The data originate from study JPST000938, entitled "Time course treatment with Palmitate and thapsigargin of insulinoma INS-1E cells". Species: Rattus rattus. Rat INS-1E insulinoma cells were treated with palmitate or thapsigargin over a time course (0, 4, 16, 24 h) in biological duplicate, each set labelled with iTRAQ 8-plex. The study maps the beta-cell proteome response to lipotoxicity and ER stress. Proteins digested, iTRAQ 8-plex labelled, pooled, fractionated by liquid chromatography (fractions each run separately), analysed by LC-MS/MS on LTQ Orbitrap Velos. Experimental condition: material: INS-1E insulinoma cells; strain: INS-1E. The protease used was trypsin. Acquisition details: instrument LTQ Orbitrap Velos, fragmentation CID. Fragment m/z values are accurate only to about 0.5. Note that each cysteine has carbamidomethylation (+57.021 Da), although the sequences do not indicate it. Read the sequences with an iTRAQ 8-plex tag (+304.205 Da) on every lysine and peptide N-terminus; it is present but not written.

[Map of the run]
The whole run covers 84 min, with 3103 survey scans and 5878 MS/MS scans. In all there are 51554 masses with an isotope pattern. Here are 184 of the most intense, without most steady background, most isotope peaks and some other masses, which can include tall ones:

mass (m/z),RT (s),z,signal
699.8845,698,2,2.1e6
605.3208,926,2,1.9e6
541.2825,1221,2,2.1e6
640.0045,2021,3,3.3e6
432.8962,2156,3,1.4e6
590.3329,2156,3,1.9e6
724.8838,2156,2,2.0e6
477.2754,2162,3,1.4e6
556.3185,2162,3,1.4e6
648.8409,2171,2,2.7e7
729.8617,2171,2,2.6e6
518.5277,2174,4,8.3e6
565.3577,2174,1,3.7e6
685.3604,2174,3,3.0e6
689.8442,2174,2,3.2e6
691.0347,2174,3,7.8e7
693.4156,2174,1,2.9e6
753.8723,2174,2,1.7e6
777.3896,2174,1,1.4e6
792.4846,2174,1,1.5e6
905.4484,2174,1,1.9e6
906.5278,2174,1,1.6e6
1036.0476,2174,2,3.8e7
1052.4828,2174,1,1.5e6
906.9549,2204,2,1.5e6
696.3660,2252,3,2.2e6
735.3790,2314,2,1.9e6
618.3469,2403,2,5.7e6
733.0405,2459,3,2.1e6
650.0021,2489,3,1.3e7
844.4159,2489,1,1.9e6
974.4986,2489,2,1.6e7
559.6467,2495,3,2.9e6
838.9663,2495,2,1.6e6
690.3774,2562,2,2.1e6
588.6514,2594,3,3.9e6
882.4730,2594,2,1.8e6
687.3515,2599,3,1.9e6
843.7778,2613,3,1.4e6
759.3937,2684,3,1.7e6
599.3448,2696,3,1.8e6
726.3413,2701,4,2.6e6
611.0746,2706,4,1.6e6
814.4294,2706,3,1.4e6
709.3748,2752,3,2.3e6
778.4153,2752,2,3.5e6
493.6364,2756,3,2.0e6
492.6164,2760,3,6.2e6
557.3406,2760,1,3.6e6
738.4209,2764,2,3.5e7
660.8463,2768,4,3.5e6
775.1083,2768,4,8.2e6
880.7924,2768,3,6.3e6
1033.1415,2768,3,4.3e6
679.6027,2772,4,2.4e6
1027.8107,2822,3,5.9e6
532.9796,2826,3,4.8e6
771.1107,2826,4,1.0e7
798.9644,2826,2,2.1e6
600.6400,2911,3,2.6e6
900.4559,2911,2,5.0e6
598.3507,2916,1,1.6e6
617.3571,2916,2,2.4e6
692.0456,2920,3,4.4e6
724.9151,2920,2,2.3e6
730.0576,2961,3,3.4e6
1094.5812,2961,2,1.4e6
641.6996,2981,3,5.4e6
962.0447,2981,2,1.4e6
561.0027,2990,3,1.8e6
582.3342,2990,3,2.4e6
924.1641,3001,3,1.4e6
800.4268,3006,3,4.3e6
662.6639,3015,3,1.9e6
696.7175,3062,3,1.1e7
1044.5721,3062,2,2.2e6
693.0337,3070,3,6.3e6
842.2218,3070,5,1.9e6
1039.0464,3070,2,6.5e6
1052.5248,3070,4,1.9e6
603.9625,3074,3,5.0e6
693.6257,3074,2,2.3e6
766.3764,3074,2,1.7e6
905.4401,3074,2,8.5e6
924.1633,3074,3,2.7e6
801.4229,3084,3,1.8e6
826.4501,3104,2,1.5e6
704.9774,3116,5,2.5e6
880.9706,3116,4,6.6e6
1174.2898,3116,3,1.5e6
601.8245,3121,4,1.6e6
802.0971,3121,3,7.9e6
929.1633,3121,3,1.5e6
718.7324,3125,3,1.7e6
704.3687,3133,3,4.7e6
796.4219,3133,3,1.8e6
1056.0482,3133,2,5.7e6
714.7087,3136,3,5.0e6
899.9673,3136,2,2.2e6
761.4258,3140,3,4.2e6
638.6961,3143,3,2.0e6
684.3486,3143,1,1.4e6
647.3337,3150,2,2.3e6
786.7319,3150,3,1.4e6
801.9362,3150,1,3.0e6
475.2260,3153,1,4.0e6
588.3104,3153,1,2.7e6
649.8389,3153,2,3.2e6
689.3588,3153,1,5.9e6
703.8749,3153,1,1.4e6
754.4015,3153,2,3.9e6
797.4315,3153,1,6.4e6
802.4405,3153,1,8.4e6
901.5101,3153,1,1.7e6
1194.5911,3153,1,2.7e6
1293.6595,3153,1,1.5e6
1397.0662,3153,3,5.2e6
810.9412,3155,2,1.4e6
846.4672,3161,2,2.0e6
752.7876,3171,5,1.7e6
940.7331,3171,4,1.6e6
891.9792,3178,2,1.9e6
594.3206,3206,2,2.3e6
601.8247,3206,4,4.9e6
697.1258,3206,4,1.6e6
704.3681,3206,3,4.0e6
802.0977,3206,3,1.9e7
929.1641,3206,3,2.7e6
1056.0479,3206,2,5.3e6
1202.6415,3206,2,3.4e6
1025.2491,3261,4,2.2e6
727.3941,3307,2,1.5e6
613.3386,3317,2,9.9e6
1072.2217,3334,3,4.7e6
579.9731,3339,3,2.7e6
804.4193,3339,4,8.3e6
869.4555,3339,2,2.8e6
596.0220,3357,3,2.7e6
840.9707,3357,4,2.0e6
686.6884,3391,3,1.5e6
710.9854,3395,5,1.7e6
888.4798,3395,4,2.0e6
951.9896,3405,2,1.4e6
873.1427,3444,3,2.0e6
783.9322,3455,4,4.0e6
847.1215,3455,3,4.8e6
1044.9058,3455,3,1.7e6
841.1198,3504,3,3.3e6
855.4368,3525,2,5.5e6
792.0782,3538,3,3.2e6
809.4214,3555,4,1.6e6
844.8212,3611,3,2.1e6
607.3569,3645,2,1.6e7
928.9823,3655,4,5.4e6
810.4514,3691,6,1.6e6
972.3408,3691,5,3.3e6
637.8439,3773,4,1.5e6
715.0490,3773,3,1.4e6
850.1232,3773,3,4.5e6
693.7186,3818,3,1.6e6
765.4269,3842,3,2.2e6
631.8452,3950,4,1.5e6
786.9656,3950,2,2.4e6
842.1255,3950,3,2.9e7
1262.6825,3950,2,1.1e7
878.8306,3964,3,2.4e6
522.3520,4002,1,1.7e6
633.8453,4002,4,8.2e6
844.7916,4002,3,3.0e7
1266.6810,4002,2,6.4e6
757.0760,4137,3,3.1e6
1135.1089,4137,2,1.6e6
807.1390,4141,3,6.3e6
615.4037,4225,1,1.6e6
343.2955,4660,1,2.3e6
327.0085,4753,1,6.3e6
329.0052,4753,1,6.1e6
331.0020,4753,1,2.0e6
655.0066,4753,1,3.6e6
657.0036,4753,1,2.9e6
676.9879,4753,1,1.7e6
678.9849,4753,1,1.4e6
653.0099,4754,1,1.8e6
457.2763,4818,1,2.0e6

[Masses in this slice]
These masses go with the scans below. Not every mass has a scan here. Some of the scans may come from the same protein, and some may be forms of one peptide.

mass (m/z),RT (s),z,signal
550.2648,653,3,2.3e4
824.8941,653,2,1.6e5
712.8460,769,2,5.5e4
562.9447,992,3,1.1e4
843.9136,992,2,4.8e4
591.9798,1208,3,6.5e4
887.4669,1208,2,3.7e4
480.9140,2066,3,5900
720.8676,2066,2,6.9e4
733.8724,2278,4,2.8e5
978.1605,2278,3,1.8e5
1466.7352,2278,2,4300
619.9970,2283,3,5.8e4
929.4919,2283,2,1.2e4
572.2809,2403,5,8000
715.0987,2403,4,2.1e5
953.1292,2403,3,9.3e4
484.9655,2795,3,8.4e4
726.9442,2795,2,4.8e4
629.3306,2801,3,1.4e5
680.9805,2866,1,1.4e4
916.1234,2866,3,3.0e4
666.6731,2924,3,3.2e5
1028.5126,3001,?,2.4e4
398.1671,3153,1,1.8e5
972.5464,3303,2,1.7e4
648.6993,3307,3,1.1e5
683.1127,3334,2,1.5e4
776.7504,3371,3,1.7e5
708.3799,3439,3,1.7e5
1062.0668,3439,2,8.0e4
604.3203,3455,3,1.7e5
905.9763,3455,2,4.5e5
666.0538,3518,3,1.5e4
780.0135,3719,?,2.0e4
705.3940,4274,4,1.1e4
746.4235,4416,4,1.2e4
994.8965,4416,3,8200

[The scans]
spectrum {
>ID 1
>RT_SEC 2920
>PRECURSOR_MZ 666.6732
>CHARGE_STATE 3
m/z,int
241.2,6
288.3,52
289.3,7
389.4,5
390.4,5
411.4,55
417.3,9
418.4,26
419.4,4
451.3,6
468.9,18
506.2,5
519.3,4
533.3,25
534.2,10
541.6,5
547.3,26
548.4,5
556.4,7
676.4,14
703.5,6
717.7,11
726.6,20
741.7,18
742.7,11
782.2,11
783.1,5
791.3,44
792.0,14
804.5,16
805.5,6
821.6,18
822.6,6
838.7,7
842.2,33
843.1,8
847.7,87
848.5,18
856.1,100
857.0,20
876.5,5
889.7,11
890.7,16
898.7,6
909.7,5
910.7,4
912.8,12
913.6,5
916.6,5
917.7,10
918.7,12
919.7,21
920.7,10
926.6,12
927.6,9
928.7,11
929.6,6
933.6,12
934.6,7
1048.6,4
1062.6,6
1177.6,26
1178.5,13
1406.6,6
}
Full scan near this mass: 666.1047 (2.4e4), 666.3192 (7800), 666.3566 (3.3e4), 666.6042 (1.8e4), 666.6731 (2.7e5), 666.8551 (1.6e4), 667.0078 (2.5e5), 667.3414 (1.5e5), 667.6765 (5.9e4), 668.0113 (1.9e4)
Rank 1: LEEQEEDTFRELR (99%)
Interpreted peaks: 288.3 (y2+), 417.3 (y3+), 821.6 (y6+), 411.4 (y6++), 468.9 (y7++), 533.3 (y8++), 726.6 (y11++), 418.4 (b1+), 547.3 (b2+), 676.4 (b3+), 804.5 (b4+), 933.6 (b5+), 1062.6 (b6+), 1177.6 (b7+), 856.1 (b11++), 912.8 (b12++), 556.4 (y4-NH3+), 703.5 (y5-NH3+), 1048.6 (y8-NH3+), 916.6 (b5-NH3+), 519.3 (a2+), 791.3 (y12++ or b10++), 419.4 (b1+ iso1), 548.4 (b2+ iso1), 805.5 (b4+ iso1), 822.6 (y6+ iso1), 934.6 (b5+ iso1), 1178.5 (b7+ iso1)

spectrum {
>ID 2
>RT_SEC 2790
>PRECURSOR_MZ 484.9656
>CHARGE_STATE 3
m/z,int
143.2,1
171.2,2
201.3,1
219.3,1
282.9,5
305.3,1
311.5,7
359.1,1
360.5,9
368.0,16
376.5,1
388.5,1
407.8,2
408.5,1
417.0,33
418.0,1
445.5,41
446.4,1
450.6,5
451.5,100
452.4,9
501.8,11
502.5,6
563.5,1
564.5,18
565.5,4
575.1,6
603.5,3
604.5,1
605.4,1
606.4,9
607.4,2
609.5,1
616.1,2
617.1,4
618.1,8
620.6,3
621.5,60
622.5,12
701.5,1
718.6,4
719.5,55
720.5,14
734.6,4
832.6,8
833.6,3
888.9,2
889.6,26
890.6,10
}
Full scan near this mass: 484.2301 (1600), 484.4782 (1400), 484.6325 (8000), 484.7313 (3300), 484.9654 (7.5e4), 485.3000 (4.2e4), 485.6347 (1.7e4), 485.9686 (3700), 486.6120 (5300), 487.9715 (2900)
Rank 1: DDALIGLK (99%)
Interpreted peaks: 451.5 (y1+), 564.5 (y2+), 282.9 (y2++), 621.5 (y3+), 311.5 (y3++), 734.6 (y4+), 368.0 (y4++), 606.4 (b3+), 719.5 (b4+), 360.5 (b4++), 832.6 (b5+), 417.0 (b5++), 889.6 (b6+), 445.5 (b6++), 501.8 (b7++), 603.5 (y3-H2O+), 407.8 (b5-H2O++), 452.4 (y1+ iso1), 565.5 (y2+ iso1), 607.4 (b3+ iso1), 622.5 (y3+ iso1), 720.5 (b4+ iso1), 833.6 (b5+ iso1), 890.6 (b6+ iso1)

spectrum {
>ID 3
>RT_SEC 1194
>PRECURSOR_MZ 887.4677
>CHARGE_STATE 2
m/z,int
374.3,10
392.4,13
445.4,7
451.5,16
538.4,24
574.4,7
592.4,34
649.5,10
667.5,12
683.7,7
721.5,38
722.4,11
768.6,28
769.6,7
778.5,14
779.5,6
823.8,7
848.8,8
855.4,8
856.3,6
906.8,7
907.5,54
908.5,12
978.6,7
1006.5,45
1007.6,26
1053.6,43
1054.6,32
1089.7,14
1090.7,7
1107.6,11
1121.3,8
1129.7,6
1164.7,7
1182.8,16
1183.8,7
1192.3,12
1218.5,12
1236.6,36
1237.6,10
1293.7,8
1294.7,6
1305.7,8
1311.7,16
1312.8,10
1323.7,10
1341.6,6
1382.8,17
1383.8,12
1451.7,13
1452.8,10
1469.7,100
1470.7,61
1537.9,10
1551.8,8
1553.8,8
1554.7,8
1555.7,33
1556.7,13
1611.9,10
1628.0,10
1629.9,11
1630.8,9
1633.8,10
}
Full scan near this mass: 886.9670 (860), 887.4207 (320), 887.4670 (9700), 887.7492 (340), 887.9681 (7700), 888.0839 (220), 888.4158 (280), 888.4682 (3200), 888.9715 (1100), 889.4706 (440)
Rank 1: SAEEGEVTESK (99%)
Interpreted peaks: 451.5 (y1+), 538.4 (y2+), 667.5 (y3+), 768.6 (y4+), 1053.6 (y7+), 1182.8 (y8+), 1311.7 (y9+), 1382.8 (y10+), 392.4 (b1+), 592.4 (b3+), 721.5 (b4+), 778.5 (b5+), 907.5 (b6+), 1006.5 (b7+), 1107.6 (b8+), 1236.6 (b9+), 1323.7 (b10+), 649.5 (y3-H2O+), 1164.7 (y8-H2O+), 1293.7 (y9-H2O+), 445.4 (b2-H2O+), 574.4 (b3-H2O+), 1089.7 (b8-H2O+), 1305.7 (b10-H2O+), 722.4 (b4+ iso1), 769.6 (y4+ iso1), 779.5 (b5+ iso1), 908.5 (b6+ iso1), 1007.6 (b7+ iso1), 1054.6 (y7+ iso1), 1090.7 (b8-H2O+ iso1), 1183.8 (y8+ iso1), 1237.6 (b9+ iso1), 1312.8 (y9+ iso1), 1383.8 (y10+ iso1)

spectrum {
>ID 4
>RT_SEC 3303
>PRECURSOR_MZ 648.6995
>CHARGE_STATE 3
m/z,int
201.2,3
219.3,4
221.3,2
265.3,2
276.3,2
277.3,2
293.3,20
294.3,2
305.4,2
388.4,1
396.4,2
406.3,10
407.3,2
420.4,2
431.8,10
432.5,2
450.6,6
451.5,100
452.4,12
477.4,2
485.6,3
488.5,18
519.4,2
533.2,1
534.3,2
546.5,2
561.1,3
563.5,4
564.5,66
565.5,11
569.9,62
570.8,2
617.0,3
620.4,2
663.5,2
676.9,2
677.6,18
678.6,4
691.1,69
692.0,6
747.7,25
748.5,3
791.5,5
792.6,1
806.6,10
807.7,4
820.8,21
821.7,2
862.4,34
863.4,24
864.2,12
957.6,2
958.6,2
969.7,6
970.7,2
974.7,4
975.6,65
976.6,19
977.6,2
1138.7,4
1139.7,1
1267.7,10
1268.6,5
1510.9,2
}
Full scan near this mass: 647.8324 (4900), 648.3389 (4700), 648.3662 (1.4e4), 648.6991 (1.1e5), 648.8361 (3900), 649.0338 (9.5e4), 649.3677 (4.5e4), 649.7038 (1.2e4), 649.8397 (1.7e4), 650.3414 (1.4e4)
Rank 1: DNEQALYELLK (99%)
Interpreted peaks: 451.5 (y1+), 564.5 (y2+), 677.6 (y3+), 806.6 (y4+), 969.7 (y5+), 485.6 (y5++), 791.5 (b4+), 862.4 (b5+), 431.8 (b5++), 975.6 (b6+), 488.5 (b6++), 1138.7 (b7+), 569.9 (b7++), 1267.7 (b8+), 691.1 (b9++), 747.7 (b10++), 561.1 (b7-H2O++), 452.4 (y1+ iso1), 565.5 (y2+ iso1), 678.6 (y3+ iso1), 792.6 (b4+ iso1), 807.7 (y4+ iso1), 863.4 (b5+ iso1), 970.7 (y5+ iso1), 976.6 (b6+ iso1), 1139.7 (b7+ iso1), 1268.6 (b8+ iso1)

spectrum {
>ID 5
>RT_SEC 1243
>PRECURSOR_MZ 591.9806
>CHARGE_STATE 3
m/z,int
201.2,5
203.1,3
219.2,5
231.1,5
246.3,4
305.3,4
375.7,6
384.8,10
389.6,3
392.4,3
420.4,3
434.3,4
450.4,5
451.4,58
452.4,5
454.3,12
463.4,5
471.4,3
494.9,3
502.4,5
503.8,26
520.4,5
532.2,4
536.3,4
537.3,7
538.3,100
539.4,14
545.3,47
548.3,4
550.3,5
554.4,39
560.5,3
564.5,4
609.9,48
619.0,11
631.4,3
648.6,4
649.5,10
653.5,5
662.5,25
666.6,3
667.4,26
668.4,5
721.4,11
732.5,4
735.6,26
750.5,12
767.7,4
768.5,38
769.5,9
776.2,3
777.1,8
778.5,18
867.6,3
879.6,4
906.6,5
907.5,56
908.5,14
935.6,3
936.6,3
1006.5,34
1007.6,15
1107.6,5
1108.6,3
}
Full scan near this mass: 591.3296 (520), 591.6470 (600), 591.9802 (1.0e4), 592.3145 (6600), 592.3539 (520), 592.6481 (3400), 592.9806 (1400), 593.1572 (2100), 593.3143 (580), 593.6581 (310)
The same neutral mass as scan 3, at another charge. The peaks in common include scan 3's b5+, b6+, b7+, b8+, y1+, y2+, y3+ and y4+.
Rank 1: SAEEGEVTESK (99%)
Interpreted peaks: 451.4 (y1+), 538.3 (y2+), 667.4 (y3+), 768.5 (y4+), 384.8 (y4++), 867.6 (y5+), 392.4 (b1+), 463.4 (b2+), 721.4 (b4+), 778.5 (b5+), 907.5 (b6+), 454.3 (b6++), 1006.5 (b7+), 503.8 (b7++), 1107.6 (b8+), 554.4 (b8++), 619.0 (b9++), 662.5 (b10++), 520.4 (y2-H2O+), 649.5 (y3-H2O+), 750.5 (y4-H2O+), 545.3 (b8-H2O++), 609.9 (b9-H2O++), 564.5 (a3+), 452.4 (y1+ iso1), 539.4 (y2+ iso1), 668.4 (y3+ iso1), 769.5 (y4+ iso1), 908.5 (b6+ iso1), 1007.6 (b7+ iso1), 1108.6 (b8+ iso1)

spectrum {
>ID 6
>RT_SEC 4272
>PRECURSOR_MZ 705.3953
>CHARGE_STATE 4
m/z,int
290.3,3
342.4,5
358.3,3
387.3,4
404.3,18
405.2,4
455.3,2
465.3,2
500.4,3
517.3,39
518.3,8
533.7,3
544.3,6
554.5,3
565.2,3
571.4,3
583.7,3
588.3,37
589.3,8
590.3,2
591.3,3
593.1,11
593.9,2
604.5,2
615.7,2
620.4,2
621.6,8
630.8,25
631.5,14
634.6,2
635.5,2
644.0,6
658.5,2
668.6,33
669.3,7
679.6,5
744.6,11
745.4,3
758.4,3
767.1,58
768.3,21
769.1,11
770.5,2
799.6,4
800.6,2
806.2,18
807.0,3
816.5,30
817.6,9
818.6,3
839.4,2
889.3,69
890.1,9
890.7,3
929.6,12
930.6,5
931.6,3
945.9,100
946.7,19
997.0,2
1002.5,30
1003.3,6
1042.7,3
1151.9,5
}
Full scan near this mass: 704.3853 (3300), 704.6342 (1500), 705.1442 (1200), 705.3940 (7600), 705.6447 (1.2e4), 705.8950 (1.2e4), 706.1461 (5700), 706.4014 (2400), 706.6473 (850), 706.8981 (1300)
Rank 1: KTLDDGFFPFIILDAINDR (99%)
Interpreted peaks: 290.3 (y2+), 404.3 (y3+), 517.3 (y4+), 588.3 (y5+), 816.5 (y7+), 929.6 (y8+), 465.3 (y8++), 1042.7 (y9+), 644.0 (y11++), 767.1 (b8++), 889.3 (b10++), 945.9 (b11++), 1002.5 (b12++), 1151.9 (b15++), 571.4 (y5-NH3+), 405.2 (y3+ iso1), 518.3 (y4+ iso1), 589.3 (y5+ iso1), 817.6 (y7+ iso1), 930.6 (y8+ iso1)

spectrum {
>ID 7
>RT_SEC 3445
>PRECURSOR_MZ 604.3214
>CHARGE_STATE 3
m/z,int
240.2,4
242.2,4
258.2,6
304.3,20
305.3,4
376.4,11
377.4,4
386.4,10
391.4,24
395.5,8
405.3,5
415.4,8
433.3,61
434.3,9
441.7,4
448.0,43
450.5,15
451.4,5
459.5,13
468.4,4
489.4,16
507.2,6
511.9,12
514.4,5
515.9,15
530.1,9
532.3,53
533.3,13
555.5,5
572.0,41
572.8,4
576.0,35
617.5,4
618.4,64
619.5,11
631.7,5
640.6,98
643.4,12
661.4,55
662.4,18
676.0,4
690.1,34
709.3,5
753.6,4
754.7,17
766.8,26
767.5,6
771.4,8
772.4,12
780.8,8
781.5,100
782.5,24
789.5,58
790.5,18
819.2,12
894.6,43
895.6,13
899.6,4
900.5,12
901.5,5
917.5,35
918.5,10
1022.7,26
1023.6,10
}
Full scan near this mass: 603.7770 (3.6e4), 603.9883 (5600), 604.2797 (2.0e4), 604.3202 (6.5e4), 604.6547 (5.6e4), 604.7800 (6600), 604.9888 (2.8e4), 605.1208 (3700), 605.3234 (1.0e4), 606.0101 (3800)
Rank 1: ALEYLQQEVEER (99%)
Interpreted peaks: 304.3 (y2+), 433.3 (y3+), 532.3 (y4+), 661.4 (y5+), 789.5 (y6+), 395.5 (y6++), 917.5 (y7+), 459.5 (y7++), 515.9 (y8++), 376.4 (b1+), 489.4 (b2+), 618.4 (b3+), 781.5 (b4+), 391.4 (b4++), 894.6 (b5+), 448.0 (b5++), 1022.7 (b6+), 511.9 (b6++), 576.0 (b7++), 640.6 (b8++), 690.1 (b9++), 754.7 (b10++), 819.2 (b11++), 514.4 (y4-H2O+), 643.4 (y5-H2O+), 772.4 (y6-NH3+), 386.4 (y6-H2O++), 899.6 (y7-H2O+), 900.5 (y7-NH3+), 450.5 (y7-H2O++), 753.6 (a4+), 377.4 (b1+ iso1), 434.3 (y3+ iso1), 533.3 (y4+ iso1), 619.5 (b3+ iso1), 662.4 (y5+ iso1), 782.5 (b4+ iso1), 790.5 (y6+ iso1), 895.6 (b5+ iso1), 901.5 (y7-NH3+ iso1), 918.5 (y7+ iso1), 1023.6 (b6+ iso1)

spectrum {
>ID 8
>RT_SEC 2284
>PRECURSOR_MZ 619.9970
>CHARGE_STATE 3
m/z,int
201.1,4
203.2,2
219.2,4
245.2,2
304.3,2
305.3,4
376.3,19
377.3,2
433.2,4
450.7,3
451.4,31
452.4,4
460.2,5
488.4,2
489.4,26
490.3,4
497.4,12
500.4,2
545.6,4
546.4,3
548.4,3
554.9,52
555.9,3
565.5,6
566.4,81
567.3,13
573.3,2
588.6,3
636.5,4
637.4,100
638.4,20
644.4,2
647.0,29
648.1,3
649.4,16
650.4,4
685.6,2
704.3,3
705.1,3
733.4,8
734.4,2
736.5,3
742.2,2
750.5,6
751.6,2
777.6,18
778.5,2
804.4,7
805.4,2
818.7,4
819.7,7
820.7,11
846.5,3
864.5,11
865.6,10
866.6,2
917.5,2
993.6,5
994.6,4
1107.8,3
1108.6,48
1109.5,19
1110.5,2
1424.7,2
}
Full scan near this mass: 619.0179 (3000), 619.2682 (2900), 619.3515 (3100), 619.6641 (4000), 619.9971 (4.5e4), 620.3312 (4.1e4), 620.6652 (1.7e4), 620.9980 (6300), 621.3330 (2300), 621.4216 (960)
Rank 1: ALCSQEDIADK (99%)
Interpreted peaks: 451.4 (y1+), 566.4 (y2+), 637.4 (y3+), 750.5 (y4+), 376.3 (b1+), 489.4 (b2+), 649.4 (b3+), 736.5 (b4+), 864.5 (b5+), 993.6 (b6+), 497.4 (b6++), 1108.6 (b7+), 554.9 (b7++), 647.0 (b9++), 548.4 (y2-H2O+), 846.5 (b5-H2O+), 488.4 (b6-H2O++), 377.3 (b1+ iso1), 452.4 (y1+ iso1), 490.3 (b2+ iso1), 567.3 (y2+ iso1), 638.4 (y3+ iso1), 650.4 (b3+ iso1), 751.6 (y4+ iso1), 1109.5 (b7+ iso1)

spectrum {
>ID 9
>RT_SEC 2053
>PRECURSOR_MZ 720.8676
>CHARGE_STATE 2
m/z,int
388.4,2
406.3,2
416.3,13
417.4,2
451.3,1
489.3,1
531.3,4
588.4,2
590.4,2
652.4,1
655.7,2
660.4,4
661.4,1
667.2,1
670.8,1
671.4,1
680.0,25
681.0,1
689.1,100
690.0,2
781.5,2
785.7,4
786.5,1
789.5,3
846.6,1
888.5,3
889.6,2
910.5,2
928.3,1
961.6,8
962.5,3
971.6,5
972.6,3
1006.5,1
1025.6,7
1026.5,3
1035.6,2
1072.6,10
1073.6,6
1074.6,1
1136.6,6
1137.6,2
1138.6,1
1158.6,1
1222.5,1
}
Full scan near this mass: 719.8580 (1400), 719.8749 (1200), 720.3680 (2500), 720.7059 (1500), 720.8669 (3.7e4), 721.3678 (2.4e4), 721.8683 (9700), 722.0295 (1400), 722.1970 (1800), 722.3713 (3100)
Rank 1: TM(+15.99)VEEDLQR (90%)
Interpreted peaks: 416.3 (y3+), 531.3 (y4+), 660.4 (y5+), 789.5 (y6+), 888.5 (y7+), 406.3 (b1+), 781.5 (b4+), 910.5 (b5+), 1025.6 (b6+), 417.4 (y3+ iso1), 661.4 (y5+ iso1), 889.6 (y7+ iso1), 1026.5 (b6+ iso1)

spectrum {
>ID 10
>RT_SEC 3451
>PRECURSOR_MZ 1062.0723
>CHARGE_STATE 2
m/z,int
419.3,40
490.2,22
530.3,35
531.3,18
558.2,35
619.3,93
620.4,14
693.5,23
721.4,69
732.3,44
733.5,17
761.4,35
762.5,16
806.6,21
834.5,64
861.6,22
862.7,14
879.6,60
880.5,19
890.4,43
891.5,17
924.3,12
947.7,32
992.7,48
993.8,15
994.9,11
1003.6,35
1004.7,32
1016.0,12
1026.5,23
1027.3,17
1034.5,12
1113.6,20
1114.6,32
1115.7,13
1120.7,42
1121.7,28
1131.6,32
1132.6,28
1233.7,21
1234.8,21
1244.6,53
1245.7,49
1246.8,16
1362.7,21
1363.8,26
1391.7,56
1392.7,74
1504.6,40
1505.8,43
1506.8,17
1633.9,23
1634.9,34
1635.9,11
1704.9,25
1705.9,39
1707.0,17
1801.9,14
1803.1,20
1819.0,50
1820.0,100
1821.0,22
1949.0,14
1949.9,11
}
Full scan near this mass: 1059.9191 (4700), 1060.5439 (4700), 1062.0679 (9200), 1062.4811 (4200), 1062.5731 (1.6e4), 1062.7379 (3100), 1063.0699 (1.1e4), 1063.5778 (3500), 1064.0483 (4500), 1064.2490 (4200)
Rank 1: NAELFLQLETEQVER (90%)
Interpreted peaks: 761.4 (y6+), 890.4 (y7+), 1003.6 (y8+), 1131.6 (y9+), 1244.6 (y10+), 1391.7 (y11+), 1504.6 (y12+), 1633.9 (y13+), 1704.9 (y14+), 419.3 (b1+), 490.2 (b2+), 619.3 (b3+), 732.3 (b4+), 879.6 (b5+), 992.7 (b6+), 1120.7 (b7+), 1233.7 (b8+), 1362.7 (b9+), 1820.0 (b13+), 1949.0 (b14+), 1113.6 (y9-H2O+), 861.6 (b5-H2O+), 1801.9 (b13-H2O+), 1803.1 (b13-NH3+), 620.4 (b3+ iso1), 733.5 (b4+ iso1), 762.5 (y6+ iso1), 862.7 (b5-H2O+ iso1), 880.5 (b5+ iso1), 891.5 (y7+ iso1), 993.8 (b6+ iso1), 1121.7 (b7+ iso1), 1132.6 (y9+ iso1), 1245.7 (y10+ iso1), 1505.8 (y12+ iso1), 1821.0 (b13+ iso1), 1949.9 (b14+ iso1)

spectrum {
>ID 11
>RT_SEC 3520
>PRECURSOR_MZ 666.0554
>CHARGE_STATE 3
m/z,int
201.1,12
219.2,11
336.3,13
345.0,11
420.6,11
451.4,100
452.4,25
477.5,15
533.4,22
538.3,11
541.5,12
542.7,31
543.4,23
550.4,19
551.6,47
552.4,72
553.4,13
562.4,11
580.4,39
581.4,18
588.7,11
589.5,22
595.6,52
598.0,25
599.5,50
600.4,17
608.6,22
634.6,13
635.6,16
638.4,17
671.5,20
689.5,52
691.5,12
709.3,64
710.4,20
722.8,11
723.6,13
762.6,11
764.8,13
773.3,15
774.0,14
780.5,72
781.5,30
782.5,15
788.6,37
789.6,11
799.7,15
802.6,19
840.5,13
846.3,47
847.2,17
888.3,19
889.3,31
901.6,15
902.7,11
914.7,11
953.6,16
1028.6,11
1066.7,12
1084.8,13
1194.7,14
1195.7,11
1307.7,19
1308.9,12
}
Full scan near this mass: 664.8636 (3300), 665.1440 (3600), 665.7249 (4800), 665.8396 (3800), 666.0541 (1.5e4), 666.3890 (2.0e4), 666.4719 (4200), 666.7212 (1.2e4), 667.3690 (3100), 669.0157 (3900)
Rank 1: GVDLVLNSLAEEK as its M+1 isotope (80%); alternatively GVDLVLN(+0.98)SLAEEK (5%)
The 1 Da shift has two readings: isotope or deamidation.
Interpreted peaks (first sequence): 451.4 (y1+), 580.4 (y2+), 709.3 (y3+), 780.5 (y4+), 689.5 (b4+), 788.6 (b5+), 901.6 (b6+), 551.6 (b8++), 608.6 (b9++), 773.3 (b12++), 562.4 (y2-H2O+), 599.5 (b9-H2O++), 452.4 (y1+ iso1), 581.4 (y2+ iso1), 781.5 (y4+ iso1), 789.6 (b5+ iso1), 902.7 (b6+ iso1)

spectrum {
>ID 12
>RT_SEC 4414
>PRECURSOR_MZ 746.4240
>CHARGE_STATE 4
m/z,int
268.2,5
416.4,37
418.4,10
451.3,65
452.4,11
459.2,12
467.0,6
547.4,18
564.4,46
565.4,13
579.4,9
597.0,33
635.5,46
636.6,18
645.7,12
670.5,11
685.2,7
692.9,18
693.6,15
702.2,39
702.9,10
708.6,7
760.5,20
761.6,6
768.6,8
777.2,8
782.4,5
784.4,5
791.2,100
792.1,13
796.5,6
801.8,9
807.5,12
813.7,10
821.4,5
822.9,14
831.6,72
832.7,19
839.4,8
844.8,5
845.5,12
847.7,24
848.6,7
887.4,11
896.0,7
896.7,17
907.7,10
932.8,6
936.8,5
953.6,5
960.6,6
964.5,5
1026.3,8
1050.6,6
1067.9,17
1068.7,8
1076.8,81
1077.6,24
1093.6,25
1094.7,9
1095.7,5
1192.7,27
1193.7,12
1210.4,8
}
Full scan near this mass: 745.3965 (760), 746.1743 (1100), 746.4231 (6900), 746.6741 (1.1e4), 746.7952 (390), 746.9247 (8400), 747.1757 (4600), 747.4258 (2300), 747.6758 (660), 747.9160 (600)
Rank 1: IGEGVFGEVFQIINDQTPVALK (99%)
Interpreted peaks: 451.3 (y1+), 564.4 (y2+), 635.5 (y3+), 831.6 (y5+), 416.4 (y5++), 467.0 (y6++), 645.7 (y9++), 702.2 (y10++), 822.9 (y12++), 418.4 (b1+), 760.5 (b5+), 964.5 (b7+), 1093.6 (b8+), 1192.7 (b9+), 597.0 (b9++), 670.5 (b10++), 791.2 (b12++), 847.7 (b13++), 1026.3 (b16++), 1076.8 (b17++), 1210.4 (b20++), 547.4 (y2-NH3+ or b8++), 452.4 (y1+ iso1), 565.4 (y2+ iso1), 636.6 (y3+ iso1), 761.6 (b5+ iso1), 832.7 (y5+ iso1), 1094.7 (b8+ iso1), 1193.7 (b9+ iso1)

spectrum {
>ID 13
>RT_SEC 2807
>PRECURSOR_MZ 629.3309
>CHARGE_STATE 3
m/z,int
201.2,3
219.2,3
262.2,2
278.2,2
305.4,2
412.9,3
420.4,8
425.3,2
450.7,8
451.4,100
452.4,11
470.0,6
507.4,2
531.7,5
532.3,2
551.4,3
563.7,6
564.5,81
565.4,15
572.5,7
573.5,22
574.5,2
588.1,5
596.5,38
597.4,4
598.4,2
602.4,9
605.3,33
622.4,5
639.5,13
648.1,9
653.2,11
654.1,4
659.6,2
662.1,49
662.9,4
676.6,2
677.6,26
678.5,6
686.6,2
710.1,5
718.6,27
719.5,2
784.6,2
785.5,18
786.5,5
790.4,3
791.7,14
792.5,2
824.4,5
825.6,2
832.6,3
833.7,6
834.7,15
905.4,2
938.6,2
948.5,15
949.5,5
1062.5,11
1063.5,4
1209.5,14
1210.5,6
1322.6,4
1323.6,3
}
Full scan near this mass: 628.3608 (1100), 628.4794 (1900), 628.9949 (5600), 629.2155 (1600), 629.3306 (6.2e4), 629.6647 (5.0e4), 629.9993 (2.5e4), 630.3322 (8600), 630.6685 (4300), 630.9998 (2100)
Rank 1: DSDYYNM(+15.99)LLK (99%)
Interpreted peaks: 451.4 (y1+), 564.5 (y2+), 677.6 (y3+), 412.9 (y4++), 938.6 (y5+), 470.0 (y5++), 551.4 (y6++), 420.4 (b1+), 507.4 (b2+), 622.4 (b3+), 785.5 (b4+), 948.5 (b5+), 1062.5 (b6+), 1209.5 (b7+), 605.3 (b7++), 1322.6 (b8+), 662.1 (b8++), 718.6 (b9++), 659.6 (y3-H2O+), 596.5 (b7-H2O++), 452.4 (y1+ iso1), 565.4 (y2+ iso1), 678.5 (y3+ iso1), 786.5 (b4+ iso1), 949.5 (b5+ iso1), 1063.5 (b6+ iso1), 1210.5 (b7+ iso1), 1323.6 (b8+ iso1)

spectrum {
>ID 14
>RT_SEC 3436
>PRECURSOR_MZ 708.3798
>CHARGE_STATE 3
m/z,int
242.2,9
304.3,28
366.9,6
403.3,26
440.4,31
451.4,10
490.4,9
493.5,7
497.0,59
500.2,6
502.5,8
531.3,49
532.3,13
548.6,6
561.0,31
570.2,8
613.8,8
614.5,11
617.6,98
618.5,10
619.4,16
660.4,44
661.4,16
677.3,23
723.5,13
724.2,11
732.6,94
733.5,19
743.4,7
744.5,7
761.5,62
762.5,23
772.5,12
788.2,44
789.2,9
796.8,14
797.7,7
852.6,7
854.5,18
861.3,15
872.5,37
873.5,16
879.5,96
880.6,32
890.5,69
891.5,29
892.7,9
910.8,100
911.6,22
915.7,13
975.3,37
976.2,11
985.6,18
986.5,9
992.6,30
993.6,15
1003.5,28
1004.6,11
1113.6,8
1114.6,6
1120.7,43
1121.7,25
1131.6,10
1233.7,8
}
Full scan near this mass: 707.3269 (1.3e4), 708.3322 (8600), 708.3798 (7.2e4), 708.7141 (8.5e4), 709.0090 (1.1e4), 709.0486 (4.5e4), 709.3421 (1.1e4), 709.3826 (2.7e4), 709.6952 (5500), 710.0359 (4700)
Same neutral mass as scan 10, at another charge and at about the same time. The peaks in common include scan 10's b5+, b6+, b7+, b8+, y6+, y7+, y8+ and y9+.
Rank 1: NAELFLQLETEQVER (99%)
Interpreted peaks: 304.3 (y2+), 403.3 (y3+), 531.3 (y4+), 660.4 (y5+), 761.5 (y6+), 890.5 (y7+), 1003.5 (y8+), 502.5 (y8++), 1131.6 (y9+), 490.4 (b2+), 619.4 (b3+), 366.9 (b4++), 879.5 (b5+), 440.4 (b5++), 992.6 (b6+), 1120.7 (b7+), 561.0 (b7++), 1233.7 (b8+), 617.6 (b8++), 861.3 (b12++), 910.8 (b13++), 975.3 (b14++), 743.4 (y6-H2O+), 985.6 (y8-H2O+), 493.5 (y8-H2O++), 1113.6 (y9-H2O+), 613.8 (y10-H2O++), 723.5 (b10-H2O++), 788.2 (b11-H2O++), 732.6 (b10++ or b4+), 532.3 (y4+ iso1), 661.4 (y5+ iso1), 762.5 (y6+ iso1), 880.6 (b5+ iso1), 891.5 (y7+ iso1), 986.5 (y8-H2O+ iso1), 993.6 (b6+ iso1), 1004.6 (y8+ iso1), 1121.7 (b7+ iso1)

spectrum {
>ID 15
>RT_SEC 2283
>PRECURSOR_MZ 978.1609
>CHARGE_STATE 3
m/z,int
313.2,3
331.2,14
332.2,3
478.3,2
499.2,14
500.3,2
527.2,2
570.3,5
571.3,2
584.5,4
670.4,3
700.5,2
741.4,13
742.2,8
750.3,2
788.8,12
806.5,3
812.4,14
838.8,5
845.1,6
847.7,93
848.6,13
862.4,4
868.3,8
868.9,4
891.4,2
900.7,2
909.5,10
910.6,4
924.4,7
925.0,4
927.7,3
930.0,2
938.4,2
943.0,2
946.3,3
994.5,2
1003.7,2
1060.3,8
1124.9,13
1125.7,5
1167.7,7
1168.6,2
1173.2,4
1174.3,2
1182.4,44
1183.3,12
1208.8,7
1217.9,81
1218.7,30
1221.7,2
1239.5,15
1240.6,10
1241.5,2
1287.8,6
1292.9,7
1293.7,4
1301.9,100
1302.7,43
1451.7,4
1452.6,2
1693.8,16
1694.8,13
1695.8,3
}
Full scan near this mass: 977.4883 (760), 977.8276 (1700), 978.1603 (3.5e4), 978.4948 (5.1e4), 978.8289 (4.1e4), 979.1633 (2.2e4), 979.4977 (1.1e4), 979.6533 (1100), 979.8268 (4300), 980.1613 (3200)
Rank 1: RPAAPSAPDSARPDPGASLEDAPAPAGS (90%)
Interpreted peaks: 331.2 (y4+), 499.2 (y6+), 570.3 (y7+), 1239.5 (y14+), 1451.7 (y16+), 700.5 (b4+), 1167.7 (b9+), 584.5 (b9++), 741.4 (b12++), 1693.8 (b14+), 847.7 (b14++), 1060.3 (b19++), 1124.9 (b20++), 1182.4 (b21++), 788.8 (b21+++), 1217.9 (b22++), 812.4 (b22+++), 1301.9 (b24++), 868.3 (b24+++), 909.5 (y10-H2O+), 994.5 (b18-H2O++), 1173.2 (b21-H2O++), 500.3 (y6+ iso1), 571.3 (y7+ iso1), 910.6 (y10-H2O+ iso1), 1168.6 (b9+ iso1), 1240.6 (y14+ iso1), 1452.6 (y16+ iso1), 1694.8 (b14+ iso1)

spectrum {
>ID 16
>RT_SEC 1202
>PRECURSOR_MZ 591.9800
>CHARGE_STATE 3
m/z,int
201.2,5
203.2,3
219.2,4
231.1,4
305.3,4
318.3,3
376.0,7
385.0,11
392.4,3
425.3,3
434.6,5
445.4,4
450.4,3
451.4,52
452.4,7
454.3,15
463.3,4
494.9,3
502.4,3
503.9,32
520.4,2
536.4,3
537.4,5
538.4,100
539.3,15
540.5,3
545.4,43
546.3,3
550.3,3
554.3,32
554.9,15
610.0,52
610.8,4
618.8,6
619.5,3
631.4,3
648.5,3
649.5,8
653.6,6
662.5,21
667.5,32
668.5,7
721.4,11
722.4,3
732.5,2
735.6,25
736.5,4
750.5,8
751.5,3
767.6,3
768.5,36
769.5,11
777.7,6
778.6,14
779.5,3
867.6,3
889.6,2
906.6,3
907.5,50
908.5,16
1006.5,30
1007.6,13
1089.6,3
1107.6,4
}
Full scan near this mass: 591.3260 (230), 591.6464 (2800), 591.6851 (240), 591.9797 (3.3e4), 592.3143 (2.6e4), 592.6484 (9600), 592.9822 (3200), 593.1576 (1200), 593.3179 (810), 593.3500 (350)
The same precursor as scan 5. Recurring here: that scan's b8++, b10++, y1+, y2+, y3+, y4+, y4++ and y5+.
Rank 1: SAEEGEVTESK (99%)
Interpreted peaks: 451.4 (y1+), 538.4 (y2+), 667.5 (y3+), 768.5 (y4+), 385.0 (y4++), 867.6 (y5+), 434.6 (y5++), 392.4 (b1+), 463.3 (b2+), 721.4 (b4+), 778.6 (b5+), 907.5 (b6+), 454.3 (b6++), 1006.5 (b7+), 503.9 (b7++), 1107.6 (b8+), 554.3 (b8++), 662.5 (b10++), 520.4 (y2-H2O+), 649.5 (y3-H2O+), 750.5 (y4-H2O+), 1089.6 (b8-H2O+), 545.4 (b8-H2O++), 610.0 (b9-H2O++), 452.4 (y1+ iso1), 539.3 (y2+ iso1), 668.5 (y3+ iso1), 722.4 (b4+ iso1), 769.5 (y4+ iso1), 779.5 (b5+ iso1), 908.5 (b6+ iso1), 1007.6 (b7+ iso1)

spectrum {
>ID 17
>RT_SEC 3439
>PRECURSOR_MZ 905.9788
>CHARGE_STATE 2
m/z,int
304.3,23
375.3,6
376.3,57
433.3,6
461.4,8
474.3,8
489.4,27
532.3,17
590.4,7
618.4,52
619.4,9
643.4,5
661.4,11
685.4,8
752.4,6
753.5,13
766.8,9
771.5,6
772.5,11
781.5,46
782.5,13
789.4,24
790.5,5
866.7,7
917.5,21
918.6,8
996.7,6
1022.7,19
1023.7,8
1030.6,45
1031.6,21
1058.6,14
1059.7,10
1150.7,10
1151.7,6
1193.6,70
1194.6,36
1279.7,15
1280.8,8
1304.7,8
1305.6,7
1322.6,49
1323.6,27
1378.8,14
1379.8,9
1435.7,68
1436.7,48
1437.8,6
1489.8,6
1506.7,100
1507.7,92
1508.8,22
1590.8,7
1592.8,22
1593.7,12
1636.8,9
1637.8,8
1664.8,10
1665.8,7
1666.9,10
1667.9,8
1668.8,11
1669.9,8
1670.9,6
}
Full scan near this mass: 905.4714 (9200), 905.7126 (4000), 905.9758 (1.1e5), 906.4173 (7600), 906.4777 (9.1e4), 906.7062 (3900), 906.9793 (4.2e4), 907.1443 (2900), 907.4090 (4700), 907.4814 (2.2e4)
Same neutral mass as scan 7, at another charge and at about the same time. The peaks in common include that scan's b4+, b6+, y2+, y3+, y4+, y5+, y6+ and y7+.
Rank 1: ALEYLQQEVEER (99%)
Interpreted peaks: 304.3 (y2+), 433.3 (y3+), 532.3 (y4+), 661.4 (y5+), 789.4 (y6+), 917.5 (y7+), 1030.6 (y8+), 1193.6 (y9+), 1322.6 (y10+), 1435.7 (y11+), 376.3 (b1+), 489.4 (b2+), 618.4 (b3+), 781.5 (b4+), 1022.7 (b6+), 1150.7 (b7+), 1279.7 (b8+), 1378.8 (b9+), 1636.8 (b11+), 643.4 (y5-H2O+), 771.5 (y6-H2O+), 772.5 (y6-NH3+), 1304.7 (y10-H2O+), 1489.8 (b10-H2O+), 461.4 (a2+), 590.4 (a3+), 753.5 (a4+), 866.7 (a5+), 619.4 (b3+ iso1), 782.5 (b4+ iso1), 790.5 (y6+ iso1), 918.6 (y7+ iso1), 1023.7 (b6+ iso1), 1031.6 (y8+ iso1), 1151.7 (b7+ iso1), 1194.6 (y9+ iso1), 1280.8 (b8+ iso1), 1323.6 (y10+ iso1), 1379.8 (b9+ iso1), 1436.7 (y11+ iso1), 1637.8 (b11+ iso1)

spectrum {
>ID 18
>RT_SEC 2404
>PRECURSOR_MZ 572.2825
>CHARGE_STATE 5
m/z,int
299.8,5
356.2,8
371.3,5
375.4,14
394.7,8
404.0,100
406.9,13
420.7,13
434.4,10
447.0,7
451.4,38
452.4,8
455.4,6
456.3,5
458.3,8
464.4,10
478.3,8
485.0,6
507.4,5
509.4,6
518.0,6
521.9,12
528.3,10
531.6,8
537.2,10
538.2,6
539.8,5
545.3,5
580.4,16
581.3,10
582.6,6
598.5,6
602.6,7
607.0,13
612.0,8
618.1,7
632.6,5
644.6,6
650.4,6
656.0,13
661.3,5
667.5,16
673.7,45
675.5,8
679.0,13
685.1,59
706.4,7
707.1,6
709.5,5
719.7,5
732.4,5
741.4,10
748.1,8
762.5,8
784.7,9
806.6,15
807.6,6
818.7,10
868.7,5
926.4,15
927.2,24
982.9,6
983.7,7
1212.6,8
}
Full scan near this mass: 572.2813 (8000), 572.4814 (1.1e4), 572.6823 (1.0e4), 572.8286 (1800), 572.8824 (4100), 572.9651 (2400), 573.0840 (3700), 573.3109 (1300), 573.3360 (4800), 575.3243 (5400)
Rank 1: EM(+15.99)CVSGGDHTQLTDLSPEEK (99%)
Interpreted peaks: 451.4 (y1+), 580.4 (y2+), 709.5 (y3+), 806.6 (y4+), 404.0 (y4++), 612.0 (y8++), 732.4 (y10++), 673.7 (y16+++), 1212.6 (y19++), 434.4 (b1+), 741.4 (b3+), 464.4 (b5++), 818.7 (b12++), 926.4 (b14++), 982.9 (b15++), 452.4 (y1+ iso1), 807.6 (y4+ iso1)

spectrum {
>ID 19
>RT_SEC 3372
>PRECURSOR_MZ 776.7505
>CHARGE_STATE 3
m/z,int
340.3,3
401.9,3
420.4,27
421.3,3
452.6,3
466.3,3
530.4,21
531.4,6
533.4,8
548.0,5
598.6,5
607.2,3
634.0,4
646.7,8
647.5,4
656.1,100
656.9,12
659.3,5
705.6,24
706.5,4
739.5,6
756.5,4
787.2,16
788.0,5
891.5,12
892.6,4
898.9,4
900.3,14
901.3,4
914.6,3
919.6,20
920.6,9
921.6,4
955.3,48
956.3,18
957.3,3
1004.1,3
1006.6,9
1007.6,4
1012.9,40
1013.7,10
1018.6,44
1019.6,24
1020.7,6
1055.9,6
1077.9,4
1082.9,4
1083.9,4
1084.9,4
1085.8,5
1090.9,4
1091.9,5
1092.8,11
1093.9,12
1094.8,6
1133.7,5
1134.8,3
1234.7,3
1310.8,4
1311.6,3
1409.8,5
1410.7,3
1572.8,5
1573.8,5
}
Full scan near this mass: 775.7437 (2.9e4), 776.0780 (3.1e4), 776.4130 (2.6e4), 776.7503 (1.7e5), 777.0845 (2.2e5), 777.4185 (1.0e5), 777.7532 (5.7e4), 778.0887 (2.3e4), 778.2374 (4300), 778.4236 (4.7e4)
Rank 1: DIIREYTDVYPEIIER (99%)
Interpreted peaks: 530.4 (y4+), 756.5 (y6+), 919.6 (y7+), 1018.6 (y8+), 1133.7 (y9+), 1234.7 (y10+), 955.3 (y15++), 420.4 (b1+), 533.4 (b2+), 401.9 (b4++), 548.0 (b6++), 598.6 (b7++), 1310.8 (b8+), 656.1 (b8++), 1409.8 (b9+), 705.6 (b9++), 1572.8 (b10+), 787.2 (b10++), 900.3 (b12++), 1012.9 (b14++), 739.5 (y6-NH3+), 914.6 (b5-NH3+), 1004.1 (b14-H2O++), 646.7 (b3+ or b8-H2O++), 421.3 (b1+ iso1), 531.4 (y4+ iso1), 920.6 (y7+ iso1), 1019.6 (y8+ iso1), 1134.8 (y9+ iso1), 1311.6 (b8+ iso1), 1410.7 (b9+ iso1), 1573.8 (b10+ iso1)

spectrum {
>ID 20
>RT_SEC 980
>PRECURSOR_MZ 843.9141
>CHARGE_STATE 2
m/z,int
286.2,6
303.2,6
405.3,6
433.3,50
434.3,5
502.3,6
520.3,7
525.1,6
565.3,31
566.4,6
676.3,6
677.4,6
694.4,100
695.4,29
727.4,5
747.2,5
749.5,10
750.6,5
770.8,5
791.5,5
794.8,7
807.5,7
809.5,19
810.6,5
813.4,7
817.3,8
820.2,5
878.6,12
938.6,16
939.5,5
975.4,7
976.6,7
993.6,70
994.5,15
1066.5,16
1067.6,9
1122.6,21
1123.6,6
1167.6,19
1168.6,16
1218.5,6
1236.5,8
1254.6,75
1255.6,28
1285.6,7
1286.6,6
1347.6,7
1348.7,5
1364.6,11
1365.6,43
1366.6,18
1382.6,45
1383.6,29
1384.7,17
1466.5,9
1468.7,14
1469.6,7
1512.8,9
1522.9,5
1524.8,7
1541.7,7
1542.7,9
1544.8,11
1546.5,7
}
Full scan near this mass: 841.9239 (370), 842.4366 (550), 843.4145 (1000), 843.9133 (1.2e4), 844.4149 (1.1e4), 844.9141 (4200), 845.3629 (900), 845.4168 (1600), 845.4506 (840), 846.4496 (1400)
Rank 1: QSTQEDEYVQR (99%)
Interpreted peaks: 303.2 (y2+), 565.3 (y4+), 694.4 (y5+), 809.5 (y6+), 938.6 (y7+), 1066.5 (y8+), 1167.6 (y9+), 1254.6 (y10+), 433.3 (b1+), 520.3 (b2+), 749.5 (b4+), 878.6 (b5+), 993.6 (b6+), 1122.6 (b7+), 1285.6 (b8+), 1512.8 (b10+), 286.2 (y2-NH3+), 676.3 (y5-H2O+), 791.5 (y6-H2O+), 502.3 (b2-H2O+), 975.4 (b6-H2O+), 976.6 (b6-NH3+), 434.3 (b1+ iso1), 566.4 (y4+ iso1), 695.4 (y5+ iso1), 750.6 (b4+ iso1), 810.6 (y6+ iso1), 939.5 (y7+ iso1), 994.5 (b6+ iso1), 1067.6 (y8+ iso1), 1123.6 (b7+ iso1), 1168.6 (y9+ iso1), 1255.6 (y10+ iso1), 1286.6 (b8+ iso1)

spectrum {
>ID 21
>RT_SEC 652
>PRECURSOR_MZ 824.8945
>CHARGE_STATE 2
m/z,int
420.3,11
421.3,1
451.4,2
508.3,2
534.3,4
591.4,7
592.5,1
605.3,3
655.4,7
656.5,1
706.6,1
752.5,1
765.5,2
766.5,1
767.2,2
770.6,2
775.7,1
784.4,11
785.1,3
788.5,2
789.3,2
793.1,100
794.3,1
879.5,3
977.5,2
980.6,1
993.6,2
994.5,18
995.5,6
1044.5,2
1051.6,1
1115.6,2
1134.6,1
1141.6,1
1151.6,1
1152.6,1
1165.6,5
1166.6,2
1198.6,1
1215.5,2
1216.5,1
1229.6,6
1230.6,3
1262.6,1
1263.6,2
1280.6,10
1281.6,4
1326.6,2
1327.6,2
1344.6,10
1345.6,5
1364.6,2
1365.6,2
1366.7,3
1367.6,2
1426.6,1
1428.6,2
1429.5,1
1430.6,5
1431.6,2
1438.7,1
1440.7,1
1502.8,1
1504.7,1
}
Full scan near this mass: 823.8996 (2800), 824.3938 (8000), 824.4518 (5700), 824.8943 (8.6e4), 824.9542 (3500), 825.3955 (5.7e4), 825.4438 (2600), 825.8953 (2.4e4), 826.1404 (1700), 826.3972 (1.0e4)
Rank 1: DNACNDM(+15.99)GK (99%)
Interpreted peaks: 655.4 (y3+), 770.6 (y4+), 1044.5 (y6+), 1229.6 (y8+), 420.3 (b1+), 534.3 (b2+), 605.3 (b3+), 765.5 (b4+), 879.5 (b5+), 994.5 (b6+), 977.5 (b6-NH3+), 421.3 (b1+ iso1), 656.5 (y3+ iso1), 766.5 (b4+ iso1), 995.5 (b6+ iso1), 1230.6 (y8+ iso1)

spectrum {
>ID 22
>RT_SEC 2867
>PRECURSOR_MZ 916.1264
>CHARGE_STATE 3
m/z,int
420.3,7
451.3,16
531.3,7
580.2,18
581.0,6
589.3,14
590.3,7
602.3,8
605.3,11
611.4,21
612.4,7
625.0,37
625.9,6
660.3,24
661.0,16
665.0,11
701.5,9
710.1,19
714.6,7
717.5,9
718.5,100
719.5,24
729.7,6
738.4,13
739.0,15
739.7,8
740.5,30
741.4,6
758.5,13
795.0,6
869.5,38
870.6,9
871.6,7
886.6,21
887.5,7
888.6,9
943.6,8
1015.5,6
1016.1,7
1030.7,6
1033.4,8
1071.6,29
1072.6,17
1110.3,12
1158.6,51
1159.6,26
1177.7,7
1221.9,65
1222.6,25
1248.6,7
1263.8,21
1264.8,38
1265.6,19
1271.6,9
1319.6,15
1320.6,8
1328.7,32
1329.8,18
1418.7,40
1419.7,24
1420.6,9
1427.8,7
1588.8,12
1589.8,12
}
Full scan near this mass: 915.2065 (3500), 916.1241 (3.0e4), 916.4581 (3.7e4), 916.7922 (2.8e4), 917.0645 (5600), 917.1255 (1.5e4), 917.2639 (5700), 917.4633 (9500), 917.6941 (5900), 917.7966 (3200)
Rank 1: DANLPAGSM(+15.99)AAVGLSW(+15.99)EECK (75%)
Interpreted peaks: 451.3 (y1+), 611.4 (y2+), 740.5 (y3+), 869.5 (y4+), 1071.6 (y5+), 1158.6 (y6+), 1271.6 (y7+), 1328.7 (y8+), 665.0 (y8++), 1427.8 (y9+), 714.6 (y9++), 420.3 (b1+), 605.3 (b3+), 718.5 (b4+), 886.6 (b6+), 943.6 (b7+), 1030.7 (b8+), 1177.7 (b9+), 589.3 (b9++), 1248.6 (b10+), 625.0 (b10++), 1319.6 (b11+), 660.3 (b11++), 1418.7 (b12+), 710.1 (b12++), 738.4 (b13++), 1588.8 (b14+), 795.0 (b14++), 701.5 (b4-NH3+), 612.4 (y2+ iso1), 719.5 (b4+ iso1), 741.4 (y3+ iso1), 870.6 (y4+ iso1), 887.5 (b6+ iso1), 1072.6 (y5+ iso1), 1320.6 (b11+ iso1), 1329.8 (y8+ iso1), 1419.7 (b12+ iso1), 1589.8 (b14+ iso1)

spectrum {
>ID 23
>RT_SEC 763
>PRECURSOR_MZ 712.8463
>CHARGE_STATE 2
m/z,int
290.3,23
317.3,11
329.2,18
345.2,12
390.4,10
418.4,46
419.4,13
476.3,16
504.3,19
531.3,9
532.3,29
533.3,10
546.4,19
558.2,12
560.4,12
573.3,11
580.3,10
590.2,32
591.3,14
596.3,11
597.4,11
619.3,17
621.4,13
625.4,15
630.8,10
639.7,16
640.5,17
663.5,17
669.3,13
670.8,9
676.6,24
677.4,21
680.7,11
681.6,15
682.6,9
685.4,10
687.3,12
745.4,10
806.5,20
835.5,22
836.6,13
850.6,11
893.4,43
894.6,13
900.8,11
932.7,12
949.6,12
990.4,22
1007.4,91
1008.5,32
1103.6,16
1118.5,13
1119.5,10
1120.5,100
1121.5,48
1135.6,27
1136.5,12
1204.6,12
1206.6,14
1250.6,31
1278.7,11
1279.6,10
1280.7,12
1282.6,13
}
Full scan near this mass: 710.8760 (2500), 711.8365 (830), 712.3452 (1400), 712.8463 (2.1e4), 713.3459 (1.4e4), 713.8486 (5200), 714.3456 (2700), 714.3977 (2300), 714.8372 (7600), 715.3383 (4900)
Rank 1: LNSSENGEDR (99%)
Interpreted peaks: 290.3 (y2+), 476.3 (y4+), 590.2 (y5+), 806.5 (y7+), 893.4 (y8+), 1007.4 (y9+), 418.4 (b1+), 532.3 (b2+), 619.3 (b3+), 835.5 (b5+), 949.6 (b6+), 1135.6 (b8+), 1250.6 (b9+), 573.3 (y5-NH3+), 990.4 (y9-NH3+), 1118.5 (b8-NH3+), 390.4 (a1+), 504.3 (a2+ or y9++), 419.4 (b1+ iso1), 533.3 (b2+ iso1), 836.6 (b5+ iso1), 894.6 (y8+ iso1), 1008.5 (y9+ iso1), 1119.5 (b8-NH3+ iso1), 1136.5 (b8+ iso1)

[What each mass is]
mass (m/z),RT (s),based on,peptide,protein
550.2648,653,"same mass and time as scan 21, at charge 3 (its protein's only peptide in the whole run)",DNACNDM(+15.99)GK,Atn1 (rests on one peptide)
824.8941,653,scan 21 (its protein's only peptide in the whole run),DNACNDM(+15.99)GK,Atn1 (rests on one peptide)
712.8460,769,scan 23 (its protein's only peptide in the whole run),LNSSENGEDR,Rsrc2 (rests on one peptide)
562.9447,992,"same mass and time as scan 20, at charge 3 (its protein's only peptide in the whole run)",QSTQEDEYVQR,Ralgapa2 (rests on one peptide)
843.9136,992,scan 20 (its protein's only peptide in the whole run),QSTQEDEYVQR,Ralgapa2 (rests on one peptide)
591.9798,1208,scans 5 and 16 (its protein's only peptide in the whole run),SAEEGEVTESK,Tnks1bp1 (rests on one peptide)
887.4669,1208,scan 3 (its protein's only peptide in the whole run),SAEEGEVTESK,Tnks1bp1 (rests on one peptide)
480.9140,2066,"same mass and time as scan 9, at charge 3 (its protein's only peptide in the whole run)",TM(+15.99)VEEDLQR,Golga3 (rests on one peptide)
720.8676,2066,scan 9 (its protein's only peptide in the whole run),TM(+15.99)VEEDLQR,Golga3 (rests on one peptide)
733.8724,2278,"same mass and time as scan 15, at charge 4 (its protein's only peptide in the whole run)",RPAAPSAPDSARPDPGASLEDAPAPAGS,Tmem259 (rests on one peptide)
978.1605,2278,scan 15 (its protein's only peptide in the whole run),RPAAPSAPDSARPDPGASLEDAPAPAGS,Tmem259 (rests on one peptide)
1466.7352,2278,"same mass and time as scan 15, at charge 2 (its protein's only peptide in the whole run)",RPAAPSAPDSARPDPGASLEDAPAPAGS,Tmem259 (rests on one peptide)
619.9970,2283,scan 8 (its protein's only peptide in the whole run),ALCSQEDIADK,Farsb (rests on one peptide)
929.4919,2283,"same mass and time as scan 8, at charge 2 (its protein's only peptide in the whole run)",ALCSQEDIADK,Farsb (rests on one peptide)
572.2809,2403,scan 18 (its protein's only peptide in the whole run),EM(+15.99)CVSGGDHTQLTDLSPEEK,Akap12 (rests on one peptide)
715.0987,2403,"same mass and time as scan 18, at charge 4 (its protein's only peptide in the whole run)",EM(+15.99)CVSGGDHTQLTDLSPEEK,Akap12 (rests on one peptide)
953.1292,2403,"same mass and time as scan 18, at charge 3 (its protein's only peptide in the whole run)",EM(+15.99)CVSGGDHTQLTDLSPEEK,Akap12 (rests on one peptide)
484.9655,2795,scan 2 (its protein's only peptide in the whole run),DDALIGLK,Coq2 (rests on one peptide)
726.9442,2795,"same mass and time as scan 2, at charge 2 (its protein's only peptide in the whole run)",DDALIGLK,Coq2 (rests on one peptide)
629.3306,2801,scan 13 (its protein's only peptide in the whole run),DSDYYNM(+15.99)LLK,Ap2b1 (rests on one peptide)
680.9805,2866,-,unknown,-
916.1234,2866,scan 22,DANLPAGSM(+15.99)AAVGLSW(+15.99)EECK (uncertain),"Fasn, if the peptide is right"
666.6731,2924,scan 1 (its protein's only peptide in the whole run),LEEQEEDTFRELR,Atad2 (rests on one peptide)
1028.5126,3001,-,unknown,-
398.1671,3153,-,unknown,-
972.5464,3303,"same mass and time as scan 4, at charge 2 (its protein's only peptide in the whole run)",DNEQALYELLK,Mier3 (rests on one peptide)
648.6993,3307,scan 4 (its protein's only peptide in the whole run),DNEQALYELLK,Mier3 (rests on one peptide)
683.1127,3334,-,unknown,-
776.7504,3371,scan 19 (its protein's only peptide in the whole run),DIIREYTDVYPEIIER,Maged1 (rests on one peptide)
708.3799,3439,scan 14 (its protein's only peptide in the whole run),NAELFLQLETEQVER,Suds3 (rests on one peptide)
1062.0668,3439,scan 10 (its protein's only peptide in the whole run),NAELFLQLETEQVER,Suds3 (rests on one peptide)
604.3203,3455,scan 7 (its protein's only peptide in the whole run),ALEYLQQEVEER,Sart3 (rests on one peptide)
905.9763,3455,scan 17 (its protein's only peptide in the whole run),ALEYLQQEVEER,Sart3 (rests on one peptide)
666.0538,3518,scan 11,GVDLVLNSLAEEK as its M+1 isotope (uncertain),Fasn
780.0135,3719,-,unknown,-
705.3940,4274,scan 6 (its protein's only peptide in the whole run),KTLDDGFFPFIILDAINDR,Ylpm1 (rests on one peptide)
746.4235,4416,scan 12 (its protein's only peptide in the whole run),IGEGVFGEVFQIINDQTPVALK,Haspin (rests on one peptide)
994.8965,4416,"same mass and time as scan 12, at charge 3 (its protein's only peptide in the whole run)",IGEGVFGEVFQIINDQTPVALK,Haspin (rests on one peptide)